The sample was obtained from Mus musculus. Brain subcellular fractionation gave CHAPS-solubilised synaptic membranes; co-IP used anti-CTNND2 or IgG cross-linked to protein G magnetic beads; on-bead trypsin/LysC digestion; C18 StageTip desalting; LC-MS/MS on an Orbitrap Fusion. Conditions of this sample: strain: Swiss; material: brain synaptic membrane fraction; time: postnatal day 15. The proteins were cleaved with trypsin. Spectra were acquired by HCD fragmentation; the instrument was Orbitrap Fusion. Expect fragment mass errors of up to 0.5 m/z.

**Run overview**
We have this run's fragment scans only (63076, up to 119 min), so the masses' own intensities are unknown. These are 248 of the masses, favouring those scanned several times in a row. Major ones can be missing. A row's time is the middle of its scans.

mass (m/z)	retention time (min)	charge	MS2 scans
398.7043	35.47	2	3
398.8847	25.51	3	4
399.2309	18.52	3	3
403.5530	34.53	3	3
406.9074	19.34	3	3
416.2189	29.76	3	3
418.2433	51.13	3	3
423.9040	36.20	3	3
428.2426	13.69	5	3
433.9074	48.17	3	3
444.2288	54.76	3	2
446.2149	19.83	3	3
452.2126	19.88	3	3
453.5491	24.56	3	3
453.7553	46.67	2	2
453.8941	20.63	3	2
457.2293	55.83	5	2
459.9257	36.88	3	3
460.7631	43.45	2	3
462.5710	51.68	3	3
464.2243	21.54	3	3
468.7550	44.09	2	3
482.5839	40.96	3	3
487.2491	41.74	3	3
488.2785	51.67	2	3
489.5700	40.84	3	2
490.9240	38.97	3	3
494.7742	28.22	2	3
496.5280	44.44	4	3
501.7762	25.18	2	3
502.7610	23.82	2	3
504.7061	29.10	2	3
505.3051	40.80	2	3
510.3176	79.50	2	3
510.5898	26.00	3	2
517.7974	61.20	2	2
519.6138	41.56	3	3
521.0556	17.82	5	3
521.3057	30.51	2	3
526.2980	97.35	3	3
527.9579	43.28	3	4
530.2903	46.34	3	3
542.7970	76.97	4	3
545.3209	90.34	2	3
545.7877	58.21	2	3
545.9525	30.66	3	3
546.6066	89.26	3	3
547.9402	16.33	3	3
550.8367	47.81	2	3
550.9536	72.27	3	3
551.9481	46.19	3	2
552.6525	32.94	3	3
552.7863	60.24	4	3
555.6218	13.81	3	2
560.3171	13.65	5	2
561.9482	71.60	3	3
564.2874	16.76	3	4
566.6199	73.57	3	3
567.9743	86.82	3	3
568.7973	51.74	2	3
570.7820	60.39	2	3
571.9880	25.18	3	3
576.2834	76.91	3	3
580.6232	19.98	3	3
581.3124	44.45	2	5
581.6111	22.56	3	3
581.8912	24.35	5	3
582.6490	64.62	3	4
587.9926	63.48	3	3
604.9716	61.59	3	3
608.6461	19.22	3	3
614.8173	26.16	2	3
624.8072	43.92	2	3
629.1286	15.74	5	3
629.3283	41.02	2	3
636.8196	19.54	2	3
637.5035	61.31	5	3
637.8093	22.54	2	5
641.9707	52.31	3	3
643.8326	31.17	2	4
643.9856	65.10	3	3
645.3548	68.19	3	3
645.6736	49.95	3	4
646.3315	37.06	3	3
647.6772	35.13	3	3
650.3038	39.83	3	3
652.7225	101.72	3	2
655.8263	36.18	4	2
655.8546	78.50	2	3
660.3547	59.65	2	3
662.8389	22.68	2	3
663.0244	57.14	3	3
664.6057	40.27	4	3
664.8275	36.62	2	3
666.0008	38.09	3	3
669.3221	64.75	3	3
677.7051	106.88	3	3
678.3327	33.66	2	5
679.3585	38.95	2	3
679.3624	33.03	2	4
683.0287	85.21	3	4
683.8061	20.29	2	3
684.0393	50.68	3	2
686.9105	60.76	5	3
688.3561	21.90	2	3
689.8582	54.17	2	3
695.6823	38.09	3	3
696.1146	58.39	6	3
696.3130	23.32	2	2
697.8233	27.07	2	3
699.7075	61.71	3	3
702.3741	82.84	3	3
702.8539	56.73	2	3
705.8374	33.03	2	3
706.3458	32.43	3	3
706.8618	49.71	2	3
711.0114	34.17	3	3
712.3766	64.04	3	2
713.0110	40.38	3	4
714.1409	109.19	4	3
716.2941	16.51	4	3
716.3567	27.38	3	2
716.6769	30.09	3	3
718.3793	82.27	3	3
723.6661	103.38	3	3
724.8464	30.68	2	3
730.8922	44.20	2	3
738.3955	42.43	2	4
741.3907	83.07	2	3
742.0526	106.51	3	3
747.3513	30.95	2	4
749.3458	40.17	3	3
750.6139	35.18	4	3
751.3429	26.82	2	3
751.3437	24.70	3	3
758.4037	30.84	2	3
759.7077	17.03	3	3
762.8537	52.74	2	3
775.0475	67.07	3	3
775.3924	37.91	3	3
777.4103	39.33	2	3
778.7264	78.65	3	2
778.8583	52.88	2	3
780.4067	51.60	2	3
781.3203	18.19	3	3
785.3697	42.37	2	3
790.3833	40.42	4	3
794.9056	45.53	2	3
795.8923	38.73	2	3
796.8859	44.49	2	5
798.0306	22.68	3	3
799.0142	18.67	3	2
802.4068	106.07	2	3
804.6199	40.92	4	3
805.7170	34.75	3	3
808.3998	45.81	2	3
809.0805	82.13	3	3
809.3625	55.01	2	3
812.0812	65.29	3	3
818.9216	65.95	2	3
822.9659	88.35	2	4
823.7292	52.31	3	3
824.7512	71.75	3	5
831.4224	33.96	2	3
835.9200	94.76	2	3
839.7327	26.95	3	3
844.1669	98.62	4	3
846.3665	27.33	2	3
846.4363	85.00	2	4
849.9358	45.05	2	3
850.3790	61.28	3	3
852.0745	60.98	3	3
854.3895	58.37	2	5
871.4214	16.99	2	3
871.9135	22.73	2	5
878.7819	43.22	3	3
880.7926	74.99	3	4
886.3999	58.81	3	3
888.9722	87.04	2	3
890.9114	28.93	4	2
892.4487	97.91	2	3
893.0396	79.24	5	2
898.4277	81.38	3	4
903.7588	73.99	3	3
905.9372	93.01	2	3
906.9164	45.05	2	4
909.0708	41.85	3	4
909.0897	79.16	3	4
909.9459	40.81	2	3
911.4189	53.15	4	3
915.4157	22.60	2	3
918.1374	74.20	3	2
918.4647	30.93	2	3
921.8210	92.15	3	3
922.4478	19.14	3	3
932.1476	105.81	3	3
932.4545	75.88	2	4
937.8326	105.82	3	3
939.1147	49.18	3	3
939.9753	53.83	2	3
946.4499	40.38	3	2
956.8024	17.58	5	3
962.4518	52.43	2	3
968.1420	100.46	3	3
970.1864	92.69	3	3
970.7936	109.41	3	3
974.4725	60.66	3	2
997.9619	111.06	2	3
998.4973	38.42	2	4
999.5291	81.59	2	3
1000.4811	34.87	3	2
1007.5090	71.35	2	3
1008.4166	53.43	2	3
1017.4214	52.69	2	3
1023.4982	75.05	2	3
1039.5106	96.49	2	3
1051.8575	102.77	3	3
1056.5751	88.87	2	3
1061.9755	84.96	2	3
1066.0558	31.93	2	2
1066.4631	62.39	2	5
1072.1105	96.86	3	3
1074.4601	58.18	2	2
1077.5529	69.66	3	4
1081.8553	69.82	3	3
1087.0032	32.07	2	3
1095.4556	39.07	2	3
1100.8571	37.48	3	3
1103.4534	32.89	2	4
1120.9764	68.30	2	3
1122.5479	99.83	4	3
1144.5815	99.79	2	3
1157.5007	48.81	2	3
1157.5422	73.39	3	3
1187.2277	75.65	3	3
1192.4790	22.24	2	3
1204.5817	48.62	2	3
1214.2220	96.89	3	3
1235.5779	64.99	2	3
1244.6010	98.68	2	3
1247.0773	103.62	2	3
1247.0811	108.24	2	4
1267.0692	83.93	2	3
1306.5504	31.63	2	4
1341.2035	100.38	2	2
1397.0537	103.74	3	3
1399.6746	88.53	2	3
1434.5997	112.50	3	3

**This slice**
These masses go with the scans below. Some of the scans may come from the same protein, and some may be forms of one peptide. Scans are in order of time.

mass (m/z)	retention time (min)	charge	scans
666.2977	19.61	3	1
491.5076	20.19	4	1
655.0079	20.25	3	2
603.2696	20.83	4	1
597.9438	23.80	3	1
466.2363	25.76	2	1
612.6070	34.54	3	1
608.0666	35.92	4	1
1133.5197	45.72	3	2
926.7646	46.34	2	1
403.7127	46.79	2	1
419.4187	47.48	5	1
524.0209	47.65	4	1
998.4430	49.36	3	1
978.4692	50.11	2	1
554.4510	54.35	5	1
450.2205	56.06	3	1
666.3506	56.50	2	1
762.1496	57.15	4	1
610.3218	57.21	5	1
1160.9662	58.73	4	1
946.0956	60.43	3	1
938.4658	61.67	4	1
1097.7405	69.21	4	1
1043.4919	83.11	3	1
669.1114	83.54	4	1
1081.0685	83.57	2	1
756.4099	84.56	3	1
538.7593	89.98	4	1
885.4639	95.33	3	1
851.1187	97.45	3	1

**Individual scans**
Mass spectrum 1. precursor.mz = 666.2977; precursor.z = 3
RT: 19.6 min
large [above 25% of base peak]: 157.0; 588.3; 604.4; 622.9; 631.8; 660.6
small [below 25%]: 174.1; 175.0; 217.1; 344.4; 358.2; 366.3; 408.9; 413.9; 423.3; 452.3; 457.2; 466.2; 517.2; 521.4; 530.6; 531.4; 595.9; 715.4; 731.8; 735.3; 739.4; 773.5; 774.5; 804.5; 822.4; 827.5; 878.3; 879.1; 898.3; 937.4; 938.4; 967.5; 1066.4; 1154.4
Putative peptide: NSYRGHESEDSMSTLAGR (confidence 99%)
Marked peaks: 175.0 = y1, 517.2 = y5, 604.4 = y6, 735.3 = y7, 822.4 = y8, 937.4 = y9, 1066.4 = y10, 898.3 = y16^2, 521.4 = b4, 715.4 = b6, 358.2 = b6^2, 466.2 = b8^2, 530.6 = b9^2, 588.3 = b10^2, 631.8 = b11^2, 157.0 = y1-H2O, 622.9 = b11-H2O^2, 731.8 = b13-H2O^2, 174.1 = a2, 660.6 = parent-H2O^3

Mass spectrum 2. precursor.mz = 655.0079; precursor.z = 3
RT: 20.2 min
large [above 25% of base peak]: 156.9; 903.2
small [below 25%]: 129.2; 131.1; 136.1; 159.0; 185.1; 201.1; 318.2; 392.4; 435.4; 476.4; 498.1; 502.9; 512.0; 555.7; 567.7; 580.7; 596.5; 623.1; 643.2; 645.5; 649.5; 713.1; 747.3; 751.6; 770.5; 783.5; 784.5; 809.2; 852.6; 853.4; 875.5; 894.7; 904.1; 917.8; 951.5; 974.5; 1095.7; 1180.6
Putative peptide: SATSDIRPGHSAPQVVQGR (confidence 90%)
Marked peaks: 783.5 = y7, 392.4 = y7^2, 751.6 = y14^2, 809.2 = y15^2, 852.6 = y16^2, 903.2 = y17^2, 159.0 = b2, 512.0 = b10^2, 1180.6 = b12, 156.9 = y1-H2O, 131.1 = a2, 784.5 = y7 iso1

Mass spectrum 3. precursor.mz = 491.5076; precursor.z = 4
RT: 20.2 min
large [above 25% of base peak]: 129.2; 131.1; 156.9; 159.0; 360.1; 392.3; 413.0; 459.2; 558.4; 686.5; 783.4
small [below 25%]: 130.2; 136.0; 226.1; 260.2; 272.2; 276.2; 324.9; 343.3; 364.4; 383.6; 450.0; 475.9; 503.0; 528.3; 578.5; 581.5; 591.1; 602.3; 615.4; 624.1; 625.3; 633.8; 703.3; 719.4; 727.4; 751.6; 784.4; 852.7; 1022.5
The same neutral mass as scan 2, at another charge and at about the same time. Shared peaks include scan 2's b2, y7, y7^2, y14^2 and y16^2.
Putative peptide: SATSDIRPGHSAPQVVQGR (confidence 99%)
Marked peaks: 360.1 = y3, 459.2 = y4, 558.4 = y5, 783.4 = y7, 392.3 = y7^2, 751.6 = y14^2, 852.7 = y16^2, 602.3 = y17^3, 159.0 = b2, 260.2 = b3, 1022.5 = b10, 131.1 = a2, 591.1 = b12^2 or b18-H2O^3, 703.3 = b14^2 or a7, 784.4 = y7 iso1

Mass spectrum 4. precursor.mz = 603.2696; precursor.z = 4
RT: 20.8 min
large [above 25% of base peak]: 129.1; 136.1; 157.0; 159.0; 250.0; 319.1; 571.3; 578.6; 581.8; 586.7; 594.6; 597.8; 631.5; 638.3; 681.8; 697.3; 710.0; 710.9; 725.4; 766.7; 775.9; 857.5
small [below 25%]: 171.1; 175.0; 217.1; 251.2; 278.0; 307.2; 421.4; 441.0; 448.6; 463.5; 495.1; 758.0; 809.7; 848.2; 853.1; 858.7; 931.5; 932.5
Putative peptide: HEMDLAYTSSSDESEDGRKPR (confidence 99%)
Marked peaks: 175.0 = y1, 307.2 = y5^2, 857.5 = y7, 594.6 = y10^2, 638.3 = y11^2, 681.8 = y12^2, 725.4 = y13^2, 775.9 = y14^2, 697.3 = b6, 157.0 = y1-H2O, 495.1 = b4-H2O, 136.1 = Imm-Y, 858.7 = y7 iso1

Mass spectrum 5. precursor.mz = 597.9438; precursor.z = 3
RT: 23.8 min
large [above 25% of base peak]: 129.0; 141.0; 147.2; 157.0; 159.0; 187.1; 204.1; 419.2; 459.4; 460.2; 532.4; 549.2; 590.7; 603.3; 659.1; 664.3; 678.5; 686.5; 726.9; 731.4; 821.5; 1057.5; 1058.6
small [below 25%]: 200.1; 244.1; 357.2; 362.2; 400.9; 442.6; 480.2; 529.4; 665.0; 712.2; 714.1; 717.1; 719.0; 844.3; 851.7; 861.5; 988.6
Putative peptide: ADSSDKMPNDQALGSAGK (confidence 99%)
Marked peaks: 147.2 = y1, 204.1 = y2, 362.2 = y4, 419.2 = y5, 532.4 = y6, 603.3 = y7, 731.4 = y8, 1057.5 = y11, 529.4 = y11^2, 659.1 = y13^2, 187.1 = b2, 129.0 = y1-H2O, 678.5 = b13-H2O^2, 159.0 = a2, 1058.6 = y11 iso1

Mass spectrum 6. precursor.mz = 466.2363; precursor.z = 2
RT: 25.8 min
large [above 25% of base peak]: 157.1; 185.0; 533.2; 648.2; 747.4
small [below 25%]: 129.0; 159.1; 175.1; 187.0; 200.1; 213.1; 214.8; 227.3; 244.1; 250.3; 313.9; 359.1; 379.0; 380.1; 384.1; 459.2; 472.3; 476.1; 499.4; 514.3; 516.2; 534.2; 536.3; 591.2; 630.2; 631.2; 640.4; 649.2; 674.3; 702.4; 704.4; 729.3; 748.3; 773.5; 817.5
Putative peptide: ALVDGPCTR (confidence 99%)
Marked peaks: 175.1 = y1, 379.0 = y3, 476.1 = y4, 533.2 = y5, 648.2 = y6, 747.4 = y7, 185.0 = b2, 459.2 = y4-NH3, 516.2 = y5-NH3, 630.2 = y6-H2O, 631.2 = y6-NH3, 157.1 = a2, 534.2 = y5 iso1, 649.2 = y6 iso1, 748.3 = y7 iso1

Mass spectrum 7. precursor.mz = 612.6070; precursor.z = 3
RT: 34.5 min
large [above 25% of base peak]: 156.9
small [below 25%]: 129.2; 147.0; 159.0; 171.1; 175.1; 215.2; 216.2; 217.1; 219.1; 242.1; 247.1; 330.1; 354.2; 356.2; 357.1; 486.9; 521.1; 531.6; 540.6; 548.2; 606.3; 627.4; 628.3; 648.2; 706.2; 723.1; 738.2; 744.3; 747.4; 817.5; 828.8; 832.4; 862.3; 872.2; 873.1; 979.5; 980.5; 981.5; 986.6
Putative peptide: IGSMSDESDSSLSEVHR (confidence 90%)
Marked peaks: 175.1 = y1, 627.4 = y5, 171.1 = b2, 156.9 = y2^2 or y1-H2O

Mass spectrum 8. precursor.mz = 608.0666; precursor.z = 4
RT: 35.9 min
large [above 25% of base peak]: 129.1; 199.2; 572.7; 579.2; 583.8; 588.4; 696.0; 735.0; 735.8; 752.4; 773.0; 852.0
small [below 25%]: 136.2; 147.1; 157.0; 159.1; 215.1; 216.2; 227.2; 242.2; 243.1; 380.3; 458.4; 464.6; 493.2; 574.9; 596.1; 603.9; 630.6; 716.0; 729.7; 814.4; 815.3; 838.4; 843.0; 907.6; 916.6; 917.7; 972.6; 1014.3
Putative peptide: LLGWKETGEGFTGSKPSSHSPVK (confidence 90%)
Marked peaks: 147.1 = y1, 838.4 = y8, 852.0 = y17^2, 916.6 = y18^2, 735.0 = y21^3, 227.2 = b2, 129.1 = y1-H2O, 843.0 = y17-H2O^2, 907.6 = y18-H2O^2, 199.2 = a2, 773.0 = y15^2 or y22^3, 603.9 = parent-H2O^4, 159.1 = Imm-W

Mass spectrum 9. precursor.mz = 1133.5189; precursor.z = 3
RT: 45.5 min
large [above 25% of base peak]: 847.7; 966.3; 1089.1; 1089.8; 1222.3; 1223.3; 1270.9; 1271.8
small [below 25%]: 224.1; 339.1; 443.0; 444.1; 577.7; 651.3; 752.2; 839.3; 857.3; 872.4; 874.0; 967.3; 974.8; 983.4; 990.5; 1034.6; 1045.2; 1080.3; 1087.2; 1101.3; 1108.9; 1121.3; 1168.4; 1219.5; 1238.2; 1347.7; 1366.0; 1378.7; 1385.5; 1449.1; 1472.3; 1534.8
Putative peptide: none found

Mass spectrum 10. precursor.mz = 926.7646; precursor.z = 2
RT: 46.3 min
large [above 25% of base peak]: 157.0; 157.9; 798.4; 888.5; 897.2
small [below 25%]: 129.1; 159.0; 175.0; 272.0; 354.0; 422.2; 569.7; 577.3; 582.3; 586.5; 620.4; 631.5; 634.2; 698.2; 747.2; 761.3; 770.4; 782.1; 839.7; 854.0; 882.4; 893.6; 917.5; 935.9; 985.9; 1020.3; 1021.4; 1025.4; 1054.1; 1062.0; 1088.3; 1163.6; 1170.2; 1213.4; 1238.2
Putative peptide: no peptide assigned

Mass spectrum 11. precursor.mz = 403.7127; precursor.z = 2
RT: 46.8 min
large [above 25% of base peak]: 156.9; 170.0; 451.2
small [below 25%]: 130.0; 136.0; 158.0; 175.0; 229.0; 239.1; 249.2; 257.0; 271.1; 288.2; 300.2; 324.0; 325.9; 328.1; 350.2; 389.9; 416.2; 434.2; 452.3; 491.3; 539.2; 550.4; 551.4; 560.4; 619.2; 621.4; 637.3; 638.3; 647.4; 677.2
Putative peptide: ESAKCIR (confidence 90%)
Marked peaks: 175.0 = y1, 677.2 = y6, 416.2 = b4, 156.9 = y1-H2O, 491.3 = a5, 288.2 = y2 or b3

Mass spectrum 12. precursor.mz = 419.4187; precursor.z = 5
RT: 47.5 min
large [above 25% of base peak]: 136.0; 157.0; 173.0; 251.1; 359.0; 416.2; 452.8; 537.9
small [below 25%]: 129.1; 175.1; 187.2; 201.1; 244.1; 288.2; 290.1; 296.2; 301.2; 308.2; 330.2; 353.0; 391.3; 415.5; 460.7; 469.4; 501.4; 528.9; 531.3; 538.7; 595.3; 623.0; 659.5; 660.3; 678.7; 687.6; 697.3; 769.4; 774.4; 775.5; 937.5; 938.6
Putative peptide: ISLQDYEGLHYDKDKLR (confidence 99%)
Marked peaks: 175.1 = y1, 288.2 = y2, 416.2 = y3, 531.3 = y4, 659.5 = y5, 330.2 = y5^2, 774.4 = y6, 937.5 = y7, 469.4 = y7^2, 537.9 = y8^2, 359.0 = y8^3, 623.0 = y10^2, 687.6 = y11^2, 769.4 = y12^2, 201.1 = b2, 528.9 = y8-H2O^2, 296.2 = b3-H2O, 501.4 = b9-H2O^2, 173.0 = a2, 136.0 = Imm-Y, 775.5 = y6 iso1

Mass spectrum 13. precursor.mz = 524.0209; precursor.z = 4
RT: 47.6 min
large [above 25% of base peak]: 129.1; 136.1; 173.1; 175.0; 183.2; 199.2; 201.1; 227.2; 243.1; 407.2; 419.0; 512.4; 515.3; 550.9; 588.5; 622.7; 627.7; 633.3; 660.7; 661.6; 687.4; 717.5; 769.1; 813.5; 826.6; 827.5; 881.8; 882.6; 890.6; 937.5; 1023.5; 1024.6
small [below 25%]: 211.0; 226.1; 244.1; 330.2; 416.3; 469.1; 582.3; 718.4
Same neutral mass as scan 12, at another charge and at about the same time. The peaks in common include that scan's b2, y1, y3, y5^2, y7, y10^2, y11^2 and y12^2.
Putative peptide: ISLQDYEGLHYDKDKLR (confidence 99%)
Marked peaks: 175.0 = y1, 416.3 = y3, 330.2 = y5^2, 937.5 = y7, 622.7 = y10^2, 687.4 = y11^2, 769.1 = y12^2, 826.6 = y13^2, 890.6 = y14^2, 201.1 = b2, 183.2 = b2-H2O, 173.1 = a2, 660.7 = b11^2 or y16^3, 136.1 = Imm-Y

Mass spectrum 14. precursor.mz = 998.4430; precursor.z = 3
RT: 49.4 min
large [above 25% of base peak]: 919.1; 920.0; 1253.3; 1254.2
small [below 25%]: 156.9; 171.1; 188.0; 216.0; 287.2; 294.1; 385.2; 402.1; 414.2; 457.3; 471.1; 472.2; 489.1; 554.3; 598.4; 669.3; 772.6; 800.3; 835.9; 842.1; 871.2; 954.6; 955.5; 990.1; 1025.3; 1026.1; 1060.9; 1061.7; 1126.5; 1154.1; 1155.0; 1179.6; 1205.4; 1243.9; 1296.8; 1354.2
Putative peptide: NTADSPTGEAAAAPGPSSSACLDAGRNDDFK (confidence 90%)
Marked peaks: 294.1 = y2, 842.1 = y16^2, 919.1 = y18^2, 990.1 = y20^2, 1025.3 = y21^2, 1060.9 = y22^2, 1154.1 = y24^2, 1253.3 = y26^2, 1296.8 = y27^2, 1354.2 = y28^2, 216.0 = b2, 287.2 = b3, 402.1 = b4, 489.1 = b5, 1243.9 = y26-H2O^2, 385.2 = b4-NH3, 471.1 = b5-H2O, 669.3 = b7-H2O, 188.0 = a2

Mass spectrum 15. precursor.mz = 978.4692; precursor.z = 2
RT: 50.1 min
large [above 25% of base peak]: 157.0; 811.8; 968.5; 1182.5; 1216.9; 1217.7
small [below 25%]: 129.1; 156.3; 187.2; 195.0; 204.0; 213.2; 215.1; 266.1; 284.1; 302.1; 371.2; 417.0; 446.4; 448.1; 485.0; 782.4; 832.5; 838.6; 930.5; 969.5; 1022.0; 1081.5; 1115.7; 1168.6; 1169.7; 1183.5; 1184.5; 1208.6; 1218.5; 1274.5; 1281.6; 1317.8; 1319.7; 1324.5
Putative peptide: TLTSSGQVTLGEACSASTSR (confidence 90%)
Marked peaks: 782.4 = y8, 968.5 = y10, 485.0 = y10^2, 1081.5 = y11, 1182.5 = y12, 1281.6 = y13, 215.1 = b2, 157.0 = y1-H2O, 811.8 = y17-H2O^2, 187.2 = a2, 1217.7 = a13, 1183.5 = y12 iso1

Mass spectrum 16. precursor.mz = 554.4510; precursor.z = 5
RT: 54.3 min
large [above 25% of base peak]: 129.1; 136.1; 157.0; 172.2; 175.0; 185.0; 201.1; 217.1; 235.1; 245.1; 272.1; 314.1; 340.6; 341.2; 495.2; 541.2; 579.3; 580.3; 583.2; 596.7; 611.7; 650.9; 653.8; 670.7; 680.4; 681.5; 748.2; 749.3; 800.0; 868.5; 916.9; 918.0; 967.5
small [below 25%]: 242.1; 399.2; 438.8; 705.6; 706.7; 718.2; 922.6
Putative peptide: MLSDSGMITPHYEDSDLKDFSHSR (confidence 99%)
Marked peaks: 175.0 = y1, 399.2 = y3, 748.2 = y6, 438.8 = y7^2, 596.7 = y10^2, 653.8 = y11^2, 718.2 = y12^2, 800.0 = y13^2, 868.5 = y14^2, 579.3 = y14^3, 916.9 = y15^2, 611.7 = y15^3, 967.5 = y16^2, 245.1 = b2, 314.1 = b3-H2O, 217.1 = a2, 136.1 = Imm-Y, 749.3 = y6 iso1

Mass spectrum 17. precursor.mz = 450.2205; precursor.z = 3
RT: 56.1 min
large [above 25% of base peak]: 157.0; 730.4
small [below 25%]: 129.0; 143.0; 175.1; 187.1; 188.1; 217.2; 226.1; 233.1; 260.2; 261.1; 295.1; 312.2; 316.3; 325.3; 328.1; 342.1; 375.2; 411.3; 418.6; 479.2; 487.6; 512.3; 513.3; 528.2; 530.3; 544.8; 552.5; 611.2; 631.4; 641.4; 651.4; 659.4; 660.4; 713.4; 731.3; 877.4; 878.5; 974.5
Putative peptide: MENPFAFTVHR (confidence 99%)
Marked peaks: 175.1 = y1, 312.2 = y2, 411.3 = y3, 512.3 = y4, 659.4 = y5, 730.4 = y6, 877.4 = y7, 974.5 = y8, 544.8 = y9^2, 261.1 = b2, 375.2 = b3, 188.1 = b3^2, 295.1 = y2-NH3, 641.4 = y5-H2O, 713.4 = y6-NH3, 233.1 = a2, 157.0 = y2^2 or y1-H2O, 513.3 = y4 iso1, 660.4 = y5 iso1, 731.3 = y6 iso1, 878.5 = y7 iso1

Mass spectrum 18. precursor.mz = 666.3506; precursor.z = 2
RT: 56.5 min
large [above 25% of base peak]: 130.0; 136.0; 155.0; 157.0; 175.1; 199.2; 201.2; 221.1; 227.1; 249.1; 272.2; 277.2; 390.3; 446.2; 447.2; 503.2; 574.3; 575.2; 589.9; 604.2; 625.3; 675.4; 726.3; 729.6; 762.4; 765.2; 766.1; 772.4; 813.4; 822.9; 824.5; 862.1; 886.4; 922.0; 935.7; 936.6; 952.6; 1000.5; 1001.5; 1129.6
Putative peptide: TTEDLFTVIHR (confidence 98%)
Marked peaks: 625.3 = y5, 772.4 = y6, 1000.5 = y8, 1129.6 = y9, 447.2 = b4, 175.1 = y1 or a2

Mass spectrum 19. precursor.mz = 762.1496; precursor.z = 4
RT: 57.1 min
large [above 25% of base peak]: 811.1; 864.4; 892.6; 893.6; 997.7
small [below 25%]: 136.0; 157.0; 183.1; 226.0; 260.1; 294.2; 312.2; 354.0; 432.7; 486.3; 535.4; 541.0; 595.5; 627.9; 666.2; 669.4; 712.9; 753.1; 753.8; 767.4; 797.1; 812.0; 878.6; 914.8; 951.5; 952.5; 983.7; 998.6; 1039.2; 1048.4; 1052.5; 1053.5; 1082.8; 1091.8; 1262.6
Putative peptide: RPPSLVHRPPSLPGEYPLTSPTMAMASR (confidence 90%)
Marked peaks: 535.4 = y5, 666.2 = y6, 767.4 = y7, 864.4 = y8, 432.7 = y8^2, 951.5 = y9, 1052.5 = y10, 1262.6 = y12, 753.8 = y21^3, 669.4 = b12^2, 811.1 = b15^2, 541.0 = b15^3, 892.6 = b16^2, 595.5 = b16^3, 627.9 = b17^3, 997.7 = b18^2, 1048.4 = b19^2, 1091.8 = b20^2, 1039.2 = b19-H2O^2, 1082.8 = b20-H2O^2, 226.0 = a2, 136.0 = Imm-Y, 952.5 = y9 iso1, 1053.5 = y10 iso1

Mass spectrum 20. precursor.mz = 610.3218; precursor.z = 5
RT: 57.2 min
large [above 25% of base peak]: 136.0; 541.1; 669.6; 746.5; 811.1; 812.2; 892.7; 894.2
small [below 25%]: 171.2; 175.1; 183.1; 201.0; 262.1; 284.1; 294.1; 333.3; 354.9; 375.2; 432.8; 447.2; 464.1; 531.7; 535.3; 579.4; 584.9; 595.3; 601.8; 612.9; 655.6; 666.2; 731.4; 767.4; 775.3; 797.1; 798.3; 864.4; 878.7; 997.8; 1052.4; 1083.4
Putative peptide: RPPSLVHRPPSLPGEYPLTSPTMAMASR at M+2 (confidence 99%)
Marked peaks: 175.1 = y1, 262.1 = y2, 333.3 = y3, 464.1 = y4, 535.3 = y5, 666.2 = y6, 767.4 = y7, 864.4 = y8, 432.8 = y8^2, 1052.4 = y10, 612.9 = b11^2, 669.6 = b12^2, 746.5 = b14^2, 811.1 = b15^2, 541.1 = b15^3, 892.7 = b16^2, 997.8 = b18^2, 447.2 = y4-NH3, 136.0 = Imm-Y

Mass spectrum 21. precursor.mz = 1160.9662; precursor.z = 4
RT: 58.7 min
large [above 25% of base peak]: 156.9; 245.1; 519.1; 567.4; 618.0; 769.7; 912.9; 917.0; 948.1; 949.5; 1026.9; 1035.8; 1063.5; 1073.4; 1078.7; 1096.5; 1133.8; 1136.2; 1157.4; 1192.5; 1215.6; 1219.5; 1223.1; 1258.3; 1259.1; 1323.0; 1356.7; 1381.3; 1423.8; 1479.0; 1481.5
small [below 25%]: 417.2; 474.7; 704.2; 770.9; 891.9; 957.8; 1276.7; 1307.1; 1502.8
Putative peptide: KEDSDEDEDEEDEDDSDEDEDDEEEDEFEPPIVKGVKPAK (confidence 90%)
Marked peaks: 519.1 = y10^2, 1133.8 = y11, 567.4 = y11^2, 891.9 = y16^2, 1078.7 = y19^2, 1136.2 = y20^2, 1258.3 = y22^2, 1323.0 = y23^2, 949.5 = y25^3, 1481.5 = y26^2, 704.2 = b6, 474.7 = b8^2, 1063.5 = b9, 1192.5 = b10, 1423.8 = y25^2 or y37^3

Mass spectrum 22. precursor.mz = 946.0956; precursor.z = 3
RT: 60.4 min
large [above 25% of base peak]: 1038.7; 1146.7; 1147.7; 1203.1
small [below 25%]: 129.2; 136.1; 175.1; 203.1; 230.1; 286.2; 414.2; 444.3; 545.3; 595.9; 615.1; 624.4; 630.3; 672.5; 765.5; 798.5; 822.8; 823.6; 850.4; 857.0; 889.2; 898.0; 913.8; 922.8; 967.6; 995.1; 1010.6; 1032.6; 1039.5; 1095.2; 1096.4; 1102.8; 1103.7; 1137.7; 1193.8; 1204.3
Putative peptide: DSTQLSESGSAEDADDLEIQDADIRR (confidence 99%)
Marked peaks: 175.1 = y1, 444.3 = y3, 630.3 = y5, 672.5 = y11^2, 765.5 = y13^2, 822.8 = y14^2, 922.8 = y16^2, 995.1 = y18^2, 1038.7 = y19^2, 1102.8 = y20^2, 1146.7 = y21^2, 1203.1 = y22^2, 203.1 = b2, 545.3 = b5, 913.8 = y16-H2O^2, 1137.7 = y21-H2O^2, 286.2 = b3-H2O, 414.2 = b4-H2O, 1095.2 = b21-H2O^2

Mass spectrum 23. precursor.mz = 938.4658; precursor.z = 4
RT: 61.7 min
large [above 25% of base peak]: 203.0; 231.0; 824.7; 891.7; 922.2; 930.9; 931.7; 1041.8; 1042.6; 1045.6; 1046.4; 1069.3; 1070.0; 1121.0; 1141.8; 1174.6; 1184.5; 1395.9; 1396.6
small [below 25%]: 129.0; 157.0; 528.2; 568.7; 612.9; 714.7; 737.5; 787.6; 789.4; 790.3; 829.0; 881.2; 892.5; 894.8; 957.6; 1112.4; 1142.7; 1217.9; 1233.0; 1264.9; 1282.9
Putative peptide: TEVSEANTEPEPVKPEGLVVNGKEEEPSVEEALSK (confidence 90%)
Marked peaks: 922.2 = y17^2, 1121.0 = y21^2, 1184.5 = y22^2, 790.3 = y22^3, 1282.9 = y24^2, 1395.9 = y26^2, 930.9 = y26^3, 1174.6 = y33^3, 231.0 = b2, 1396.6 = b26^2, 931.7 = b26^3, 129.0 = y1-H2O, 528.2 = b5-H2O, 203.0 = a2, 1069.3 = y30^3 or b30^3

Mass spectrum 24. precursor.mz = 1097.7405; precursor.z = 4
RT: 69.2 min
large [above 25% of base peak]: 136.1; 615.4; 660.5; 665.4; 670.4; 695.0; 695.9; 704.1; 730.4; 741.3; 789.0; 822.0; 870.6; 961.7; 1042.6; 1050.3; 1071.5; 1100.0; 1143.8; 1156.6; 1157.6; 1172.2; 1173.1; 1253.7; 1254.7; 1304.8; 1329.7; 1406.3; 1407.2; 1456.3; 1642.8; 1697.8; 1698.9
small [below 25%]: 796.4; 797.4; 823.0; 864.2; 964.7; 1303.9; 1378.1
Putative peptide: RLSEALAEDGNYSAVGFTYGSDYYDPSEPTEEEEPSKQR at M+1 (confidence 90%)
Marked peaks: 615.4 = y5, 1329.7 = y11, 665.4 = y11^2, 1642.8 = y14, 822.0 = y14^2, 1100.0 = y18^2, 1143.8 = y19^2, 1172.2 = y20^2, 1253.7 = y21^2, 1303.9 = y22^2, 1406.3 = y24^2, 670.4 = b6, 741.3 = b7, 870.6 = b8, 1156.6 = b11, 660.5 = b12^2, 704.1 = b13^2, 789.0 = b15^2, 136.1 = Imm-Y, 1157.6 = b11 iso1

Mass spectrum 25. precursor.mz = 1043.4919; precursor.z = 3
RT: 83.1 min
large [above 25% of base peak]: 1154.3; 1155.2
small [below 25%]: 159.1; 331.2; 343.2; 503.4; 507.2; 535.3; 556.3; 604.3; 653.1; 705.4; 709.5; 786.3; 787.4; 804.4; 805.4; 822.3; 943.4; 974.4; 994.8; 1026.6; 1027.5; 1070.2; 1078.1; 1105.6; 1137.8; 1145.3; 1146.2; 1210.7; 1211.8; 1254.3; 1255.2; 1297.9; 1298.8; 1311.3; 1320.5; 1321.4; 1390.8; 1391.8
Putative peptide: GGSFWSSIPASPASRPSSFTFPGDSDSLQR (confidence 90%)
Marked peaks: 503.4 = y4, 705.4 = y6, 974.4 = y9, 1026.6 = y19^2, 1070.2 = y20^2, 1154.3 = y22^2, 1210.7 = y23^2, 1254.3 = y24^2, 1297.9 = y25^2, 1390.8 = y26^2, 535.3 = b5, 1078.1 = b21^2, 1145.3 = y22-H2O^2, 331.2 = b4-H2O, 804.4 = b8-H2O, 159.1 = Imm-W, 805.4 = b8-H2O iso1

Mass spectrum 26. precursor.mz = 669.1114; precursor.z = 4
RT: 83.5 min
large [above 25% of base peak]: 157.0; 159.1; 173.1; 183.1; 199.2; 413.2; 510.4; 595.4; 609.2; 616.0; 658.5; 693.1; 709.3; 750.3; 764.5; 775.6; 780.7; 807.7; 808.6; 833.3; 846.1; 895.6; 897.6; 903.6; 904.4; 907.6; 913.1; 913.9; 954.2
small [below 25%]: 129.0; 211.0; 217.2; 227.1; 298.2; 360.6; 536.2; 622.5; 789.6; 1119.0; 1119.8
Putative peptide: LLPIPDSLPISPDDGQHADIYKLR (confidence 90%)
Marked peaks: 658.5 = y11^2, 764.5 = y13^2, 510.4 = y13^3, 913.1 = y16^2, 609.2 = y16^3, 1119.0 = y20^2, 227.1 = b2, 622.5 = b12^2, 157.0 = y1-H2O, 199.2 = a2, 807.7 = y6 or y14^2

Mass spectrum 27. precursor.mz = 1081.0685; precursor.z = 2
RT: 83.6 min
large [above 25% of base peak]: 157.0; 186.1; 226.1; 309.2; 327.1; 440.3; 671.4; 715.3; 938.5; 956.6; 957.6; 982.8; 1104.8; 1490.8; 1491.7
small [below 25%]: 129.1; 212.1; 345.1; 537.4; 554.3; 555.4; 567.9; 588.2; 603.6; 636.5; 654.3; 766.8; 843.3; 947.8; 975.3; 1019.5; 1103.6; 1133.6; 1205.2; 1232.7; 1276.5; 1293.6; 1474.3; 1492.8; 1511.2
Putative peptide: KFTPNPSAIFQTSAPQTLNV (confidence 90%)
Marked peaks: 345.1 = y3, 671.4 = y6, 588.2 = b5, 843.3 = b8, 956.6 = b9, 1103.6 = b10, 1490.8 = b14, 327.1 = y3-H2O, 654.3 = y6-NH3, 938.5 = b9-H2O, 957.6 = b9 iso1, 1491.7 = b14 iso1

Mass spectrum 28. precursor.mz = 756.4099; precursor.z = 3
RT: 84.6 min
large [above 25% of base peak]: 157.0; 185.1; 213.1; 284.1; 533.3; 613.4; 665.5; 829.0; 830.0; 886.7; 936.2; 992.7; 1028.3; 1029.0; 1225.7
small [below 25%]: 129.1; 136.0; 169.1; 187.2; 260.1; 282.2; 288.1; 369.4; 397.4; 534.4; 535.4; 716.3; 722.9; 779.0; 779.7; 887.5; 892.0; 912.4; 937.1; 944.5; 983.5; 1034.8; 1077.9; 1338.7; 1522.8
Putative peptide: LVAIVDVIDQNRALVDGPCTR (confidence 99%)
Marked peaks: 533.3 = y5, 665.5 = y12^2, 722.9 = y13^2, 779.7 = y14^2, 829.0 = y15^2, 886.7 = y16^2, 936.2 = y17^2, 992.7 = y18^2, 1028.3 = y19^2, 1077.9 = y20^2, 213.1 = b2, 284.1 = b3, 397.4 = b4, 157.0 = y1-H2O, 535.4 = y10-H2O^2, 983.5 = y18-H2O^2, 185.1 = a2, 534.4 = y5 iso1

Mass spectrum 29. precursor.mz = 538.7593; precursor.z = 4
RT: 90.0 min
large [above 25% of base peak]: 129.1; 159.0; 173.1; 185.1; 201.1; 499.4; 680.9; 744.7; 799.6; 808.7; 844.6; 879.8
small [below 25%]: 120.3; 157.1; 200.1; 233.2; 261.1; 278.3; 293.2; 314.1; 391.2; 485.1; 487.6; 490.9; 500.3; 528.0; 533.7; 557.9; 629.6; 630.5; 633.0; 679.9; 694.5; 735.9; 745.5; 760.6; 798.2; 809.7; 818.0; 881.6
Putative peptide: LFEQDAEKMFDWITHNK (confidence 90%)
Marked peaks: 499.4 = y4, 798.2 = y6, 760.6 = y12^2, 818.0 = y13^2, 129.1 = y1-H2O, 233.2 = a2, 261.1 = y2 or b2, 120.3 = Imm-F, 159.0 = Imm-W

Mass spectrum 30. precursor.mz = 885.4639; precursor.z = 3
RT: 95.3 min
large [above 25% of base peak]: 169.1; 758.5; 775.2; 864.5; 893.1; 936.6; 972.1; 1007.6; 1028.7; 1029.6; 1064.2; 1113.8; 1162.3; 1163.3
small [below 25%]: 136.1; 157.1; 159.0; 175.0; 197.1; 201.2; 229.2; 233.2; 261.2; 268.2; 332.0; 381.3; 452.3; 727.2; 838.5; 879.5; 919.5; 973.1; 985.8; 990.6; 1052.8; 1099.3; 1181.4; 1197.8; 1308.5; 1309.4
Putative peptide: LFAPVALASGPDGSVYVGDFNFVRR (confidence 99%)
Marked peaks: 175.0 = y1, 838.5 = y6, 758.5 = y13^2, 864.5 = y15^2, 893.1 = y16^2, 936.6 = y17^2, 972.1 = y18^2, 1028.7 = y19^2, 1064.2 = y20^2, 1113.8 = y21^2, 1162.3 = y22^2, 775.2 = y22^3, 1197.8 = y23^2, 261.2 = b2, 332.0 = b3, 157.1 = y1-H2O, 233.2 = a2, 879.5 = parent-H2O^3, 136.1 = Imm-Y

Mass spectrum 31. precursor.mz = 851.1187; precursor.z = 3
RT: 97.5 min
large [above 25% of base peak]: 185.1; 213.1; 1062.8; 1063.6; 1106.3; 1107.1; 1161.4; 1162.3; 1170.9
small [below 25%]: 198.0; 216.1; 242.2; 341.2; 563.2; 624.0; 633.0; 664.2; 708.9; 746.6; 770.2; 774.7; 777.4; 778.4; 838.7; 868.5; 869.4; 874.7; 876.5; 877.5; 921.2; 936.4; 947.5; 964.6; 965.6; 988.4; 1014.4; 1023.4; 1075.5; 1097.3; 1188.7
Putative peptide: VLQSPVSSEDHAILQAVLTGDLMK (confidence 99%)
Marked peaks: 563.2 = y5, 664.2 = y6, 777.4 = y7, 876.5 = y8, 947.5 = y9, 1075.5 = y10, 1188.7 = y11, 921.2 = y17^2, 964.6 = y18^2, 1062.8 = y20^2, 708.9 = y20^3, 1106.3 = y21^2, 213.1 = b2, 341.2 = b3, 838.7 = b16^2, 1023.4 = b20^2, 868.5 = y16-H2O^2, 185.1 = a2, 778.4 = y7 iso1

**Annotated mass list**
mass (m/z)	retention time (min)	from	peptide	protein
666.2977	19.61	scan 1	NSYRGHESEDSMSTLAGR	Neo1
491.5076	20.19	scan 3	SATSDIRPGHSAPQVVQGR	Nhsl2
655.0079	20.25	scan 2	SATSDIRPGHSAPQVVQGR	Nhsl2
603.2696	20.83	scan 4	HEMDLAYTSSSDESEDGRKPR	Tenm1
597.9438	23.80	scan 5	ADSSDKMPNDQALGSAGK	Neo1
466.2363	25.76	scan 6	ALVDGPCTR	Rpl14
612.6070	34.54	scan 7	IGSMSDESDSSLSEVHR	a variant or close relative of Kif21a
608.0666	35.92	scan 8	LLGWKETGEGFTGSKPSSHSPVK	Nhsl2
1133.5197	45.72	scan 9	unlabelled	-
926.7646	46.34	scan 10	unlabelled	-
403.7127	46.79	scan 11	ESAKCIR	Kif21a
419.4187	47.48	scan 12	ISLQDYEGLHYDKDKLR	Dgki
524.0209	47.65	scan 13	ISLQDYEGLHYDKDKLR	Dgki
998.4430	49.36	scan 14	NTADSPTGEAAAAPGPSSSACLDAGRNDDFK	Nhsl2
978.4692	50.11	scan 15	TLTSSGQVTLGEACSASTSR	Kif21a
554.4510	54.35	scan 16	MLSDSGMITPHYEDSDLKDFSHSR	Dgki
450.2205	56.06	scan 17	MENPFAFTVHR	Cerk
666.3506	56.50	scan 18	TTEDLFTVIHR	Nhsl2
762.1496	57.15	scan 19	RPPSLVHRPPSLPGEYPLTSPTMAMASR	Nhsl2
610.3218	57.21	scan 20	RPPSLVHRPPSLPGEYPLTSPTMAMASR at M+2	Nhsl2
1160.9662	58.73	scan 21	KEDSDEDEDEEDEDDSDEDEDDEEEDEFEPPIVKGVKPAK	Ncl
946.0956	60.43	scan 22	DSTQLSESGSAEDADDLEIQDADIRR	Rubcn
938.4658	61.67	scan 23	TEVSEANTEPEPVKPEGLVVNGKEEEPSVEEALSK	Add2
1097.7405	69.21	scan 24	RLSEALAEDGNYSAVGFTYGSDYYDPSEPTEEEEPSKQR at M+1	Sfswap
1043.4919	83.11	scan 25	GGSFWSSIPASPASRPSSFTFPGDSDSLQR	Trio
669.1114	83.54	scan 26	LLPIPDSLPISPDDGQHADIYKLR	Rubcn
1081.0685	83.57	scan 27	KFTPNPSAIFQTSAPQTLNV	Map6d1
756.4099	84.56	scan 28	LVAIVDVIDQNRALVDGPCTR	Rpl14
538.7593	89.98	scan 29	LFEQDAEKMFDWITHNK	Trio
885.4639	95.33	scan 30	LFAPVALASGPDGSVYVGDFNFVRR	Tenm1
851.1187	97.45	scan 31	VLQSPVSSEDHAILQAVLTGDLMK	Dgki

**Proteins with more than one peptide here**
- Scans 1 and 5: 2 peptides of Neogenin (Neo1, P97798). These scans cover residues 1085-1102 and 1244-1261 of its 1492 residues.
- Scans 2, 3, 8, 14, 18, 19 and 20: 5 peptides of NHS-like protein 2 (Nhsl2, B1AXH1). These scans cover residues 309-327, 879-906, 1103-1113 and 1118-1171 of its 1219 residues.
- Scans 4 and 30: 2 peptides of Teneurin-1 (Tenm1, Q9WTS4). These scans cover residues 17-37 and 1193-1217 of its 2731 residues.
- Scans 6 and 28: 2 peptides of Large ribosomal subunit protein eL14 (Rpl14, Q9CR57). These scans cover residues 24-44 of its 217 residues.
- Scans 7, 11 and 15: 3 peptides of Kinesin-like protein KIF21A (Kif21a, Q9QXL2) or of its close relatives.
- Scans 12, 13, 16 and 31: 3 peptides of Diacylglycerol kinase iota (Dgki, D3YWQ0). These scans cover residues 726-742 and 879-926 of its 1050 residues.
- Scans 22 and 26: 2 peptides of Run domain Beclin-1-interacting and cysteine-rich domain-containing protein (Rubcn, Q80U62). These scans cover residues 561-586 and 645-668 of its 956 residues.
- Scans 25 and 29: 2 peptides of Triple functional domain protein (Trio, Q0KL02). These scans cover residues 344-360 and 2486-2515 of its 3102 residues.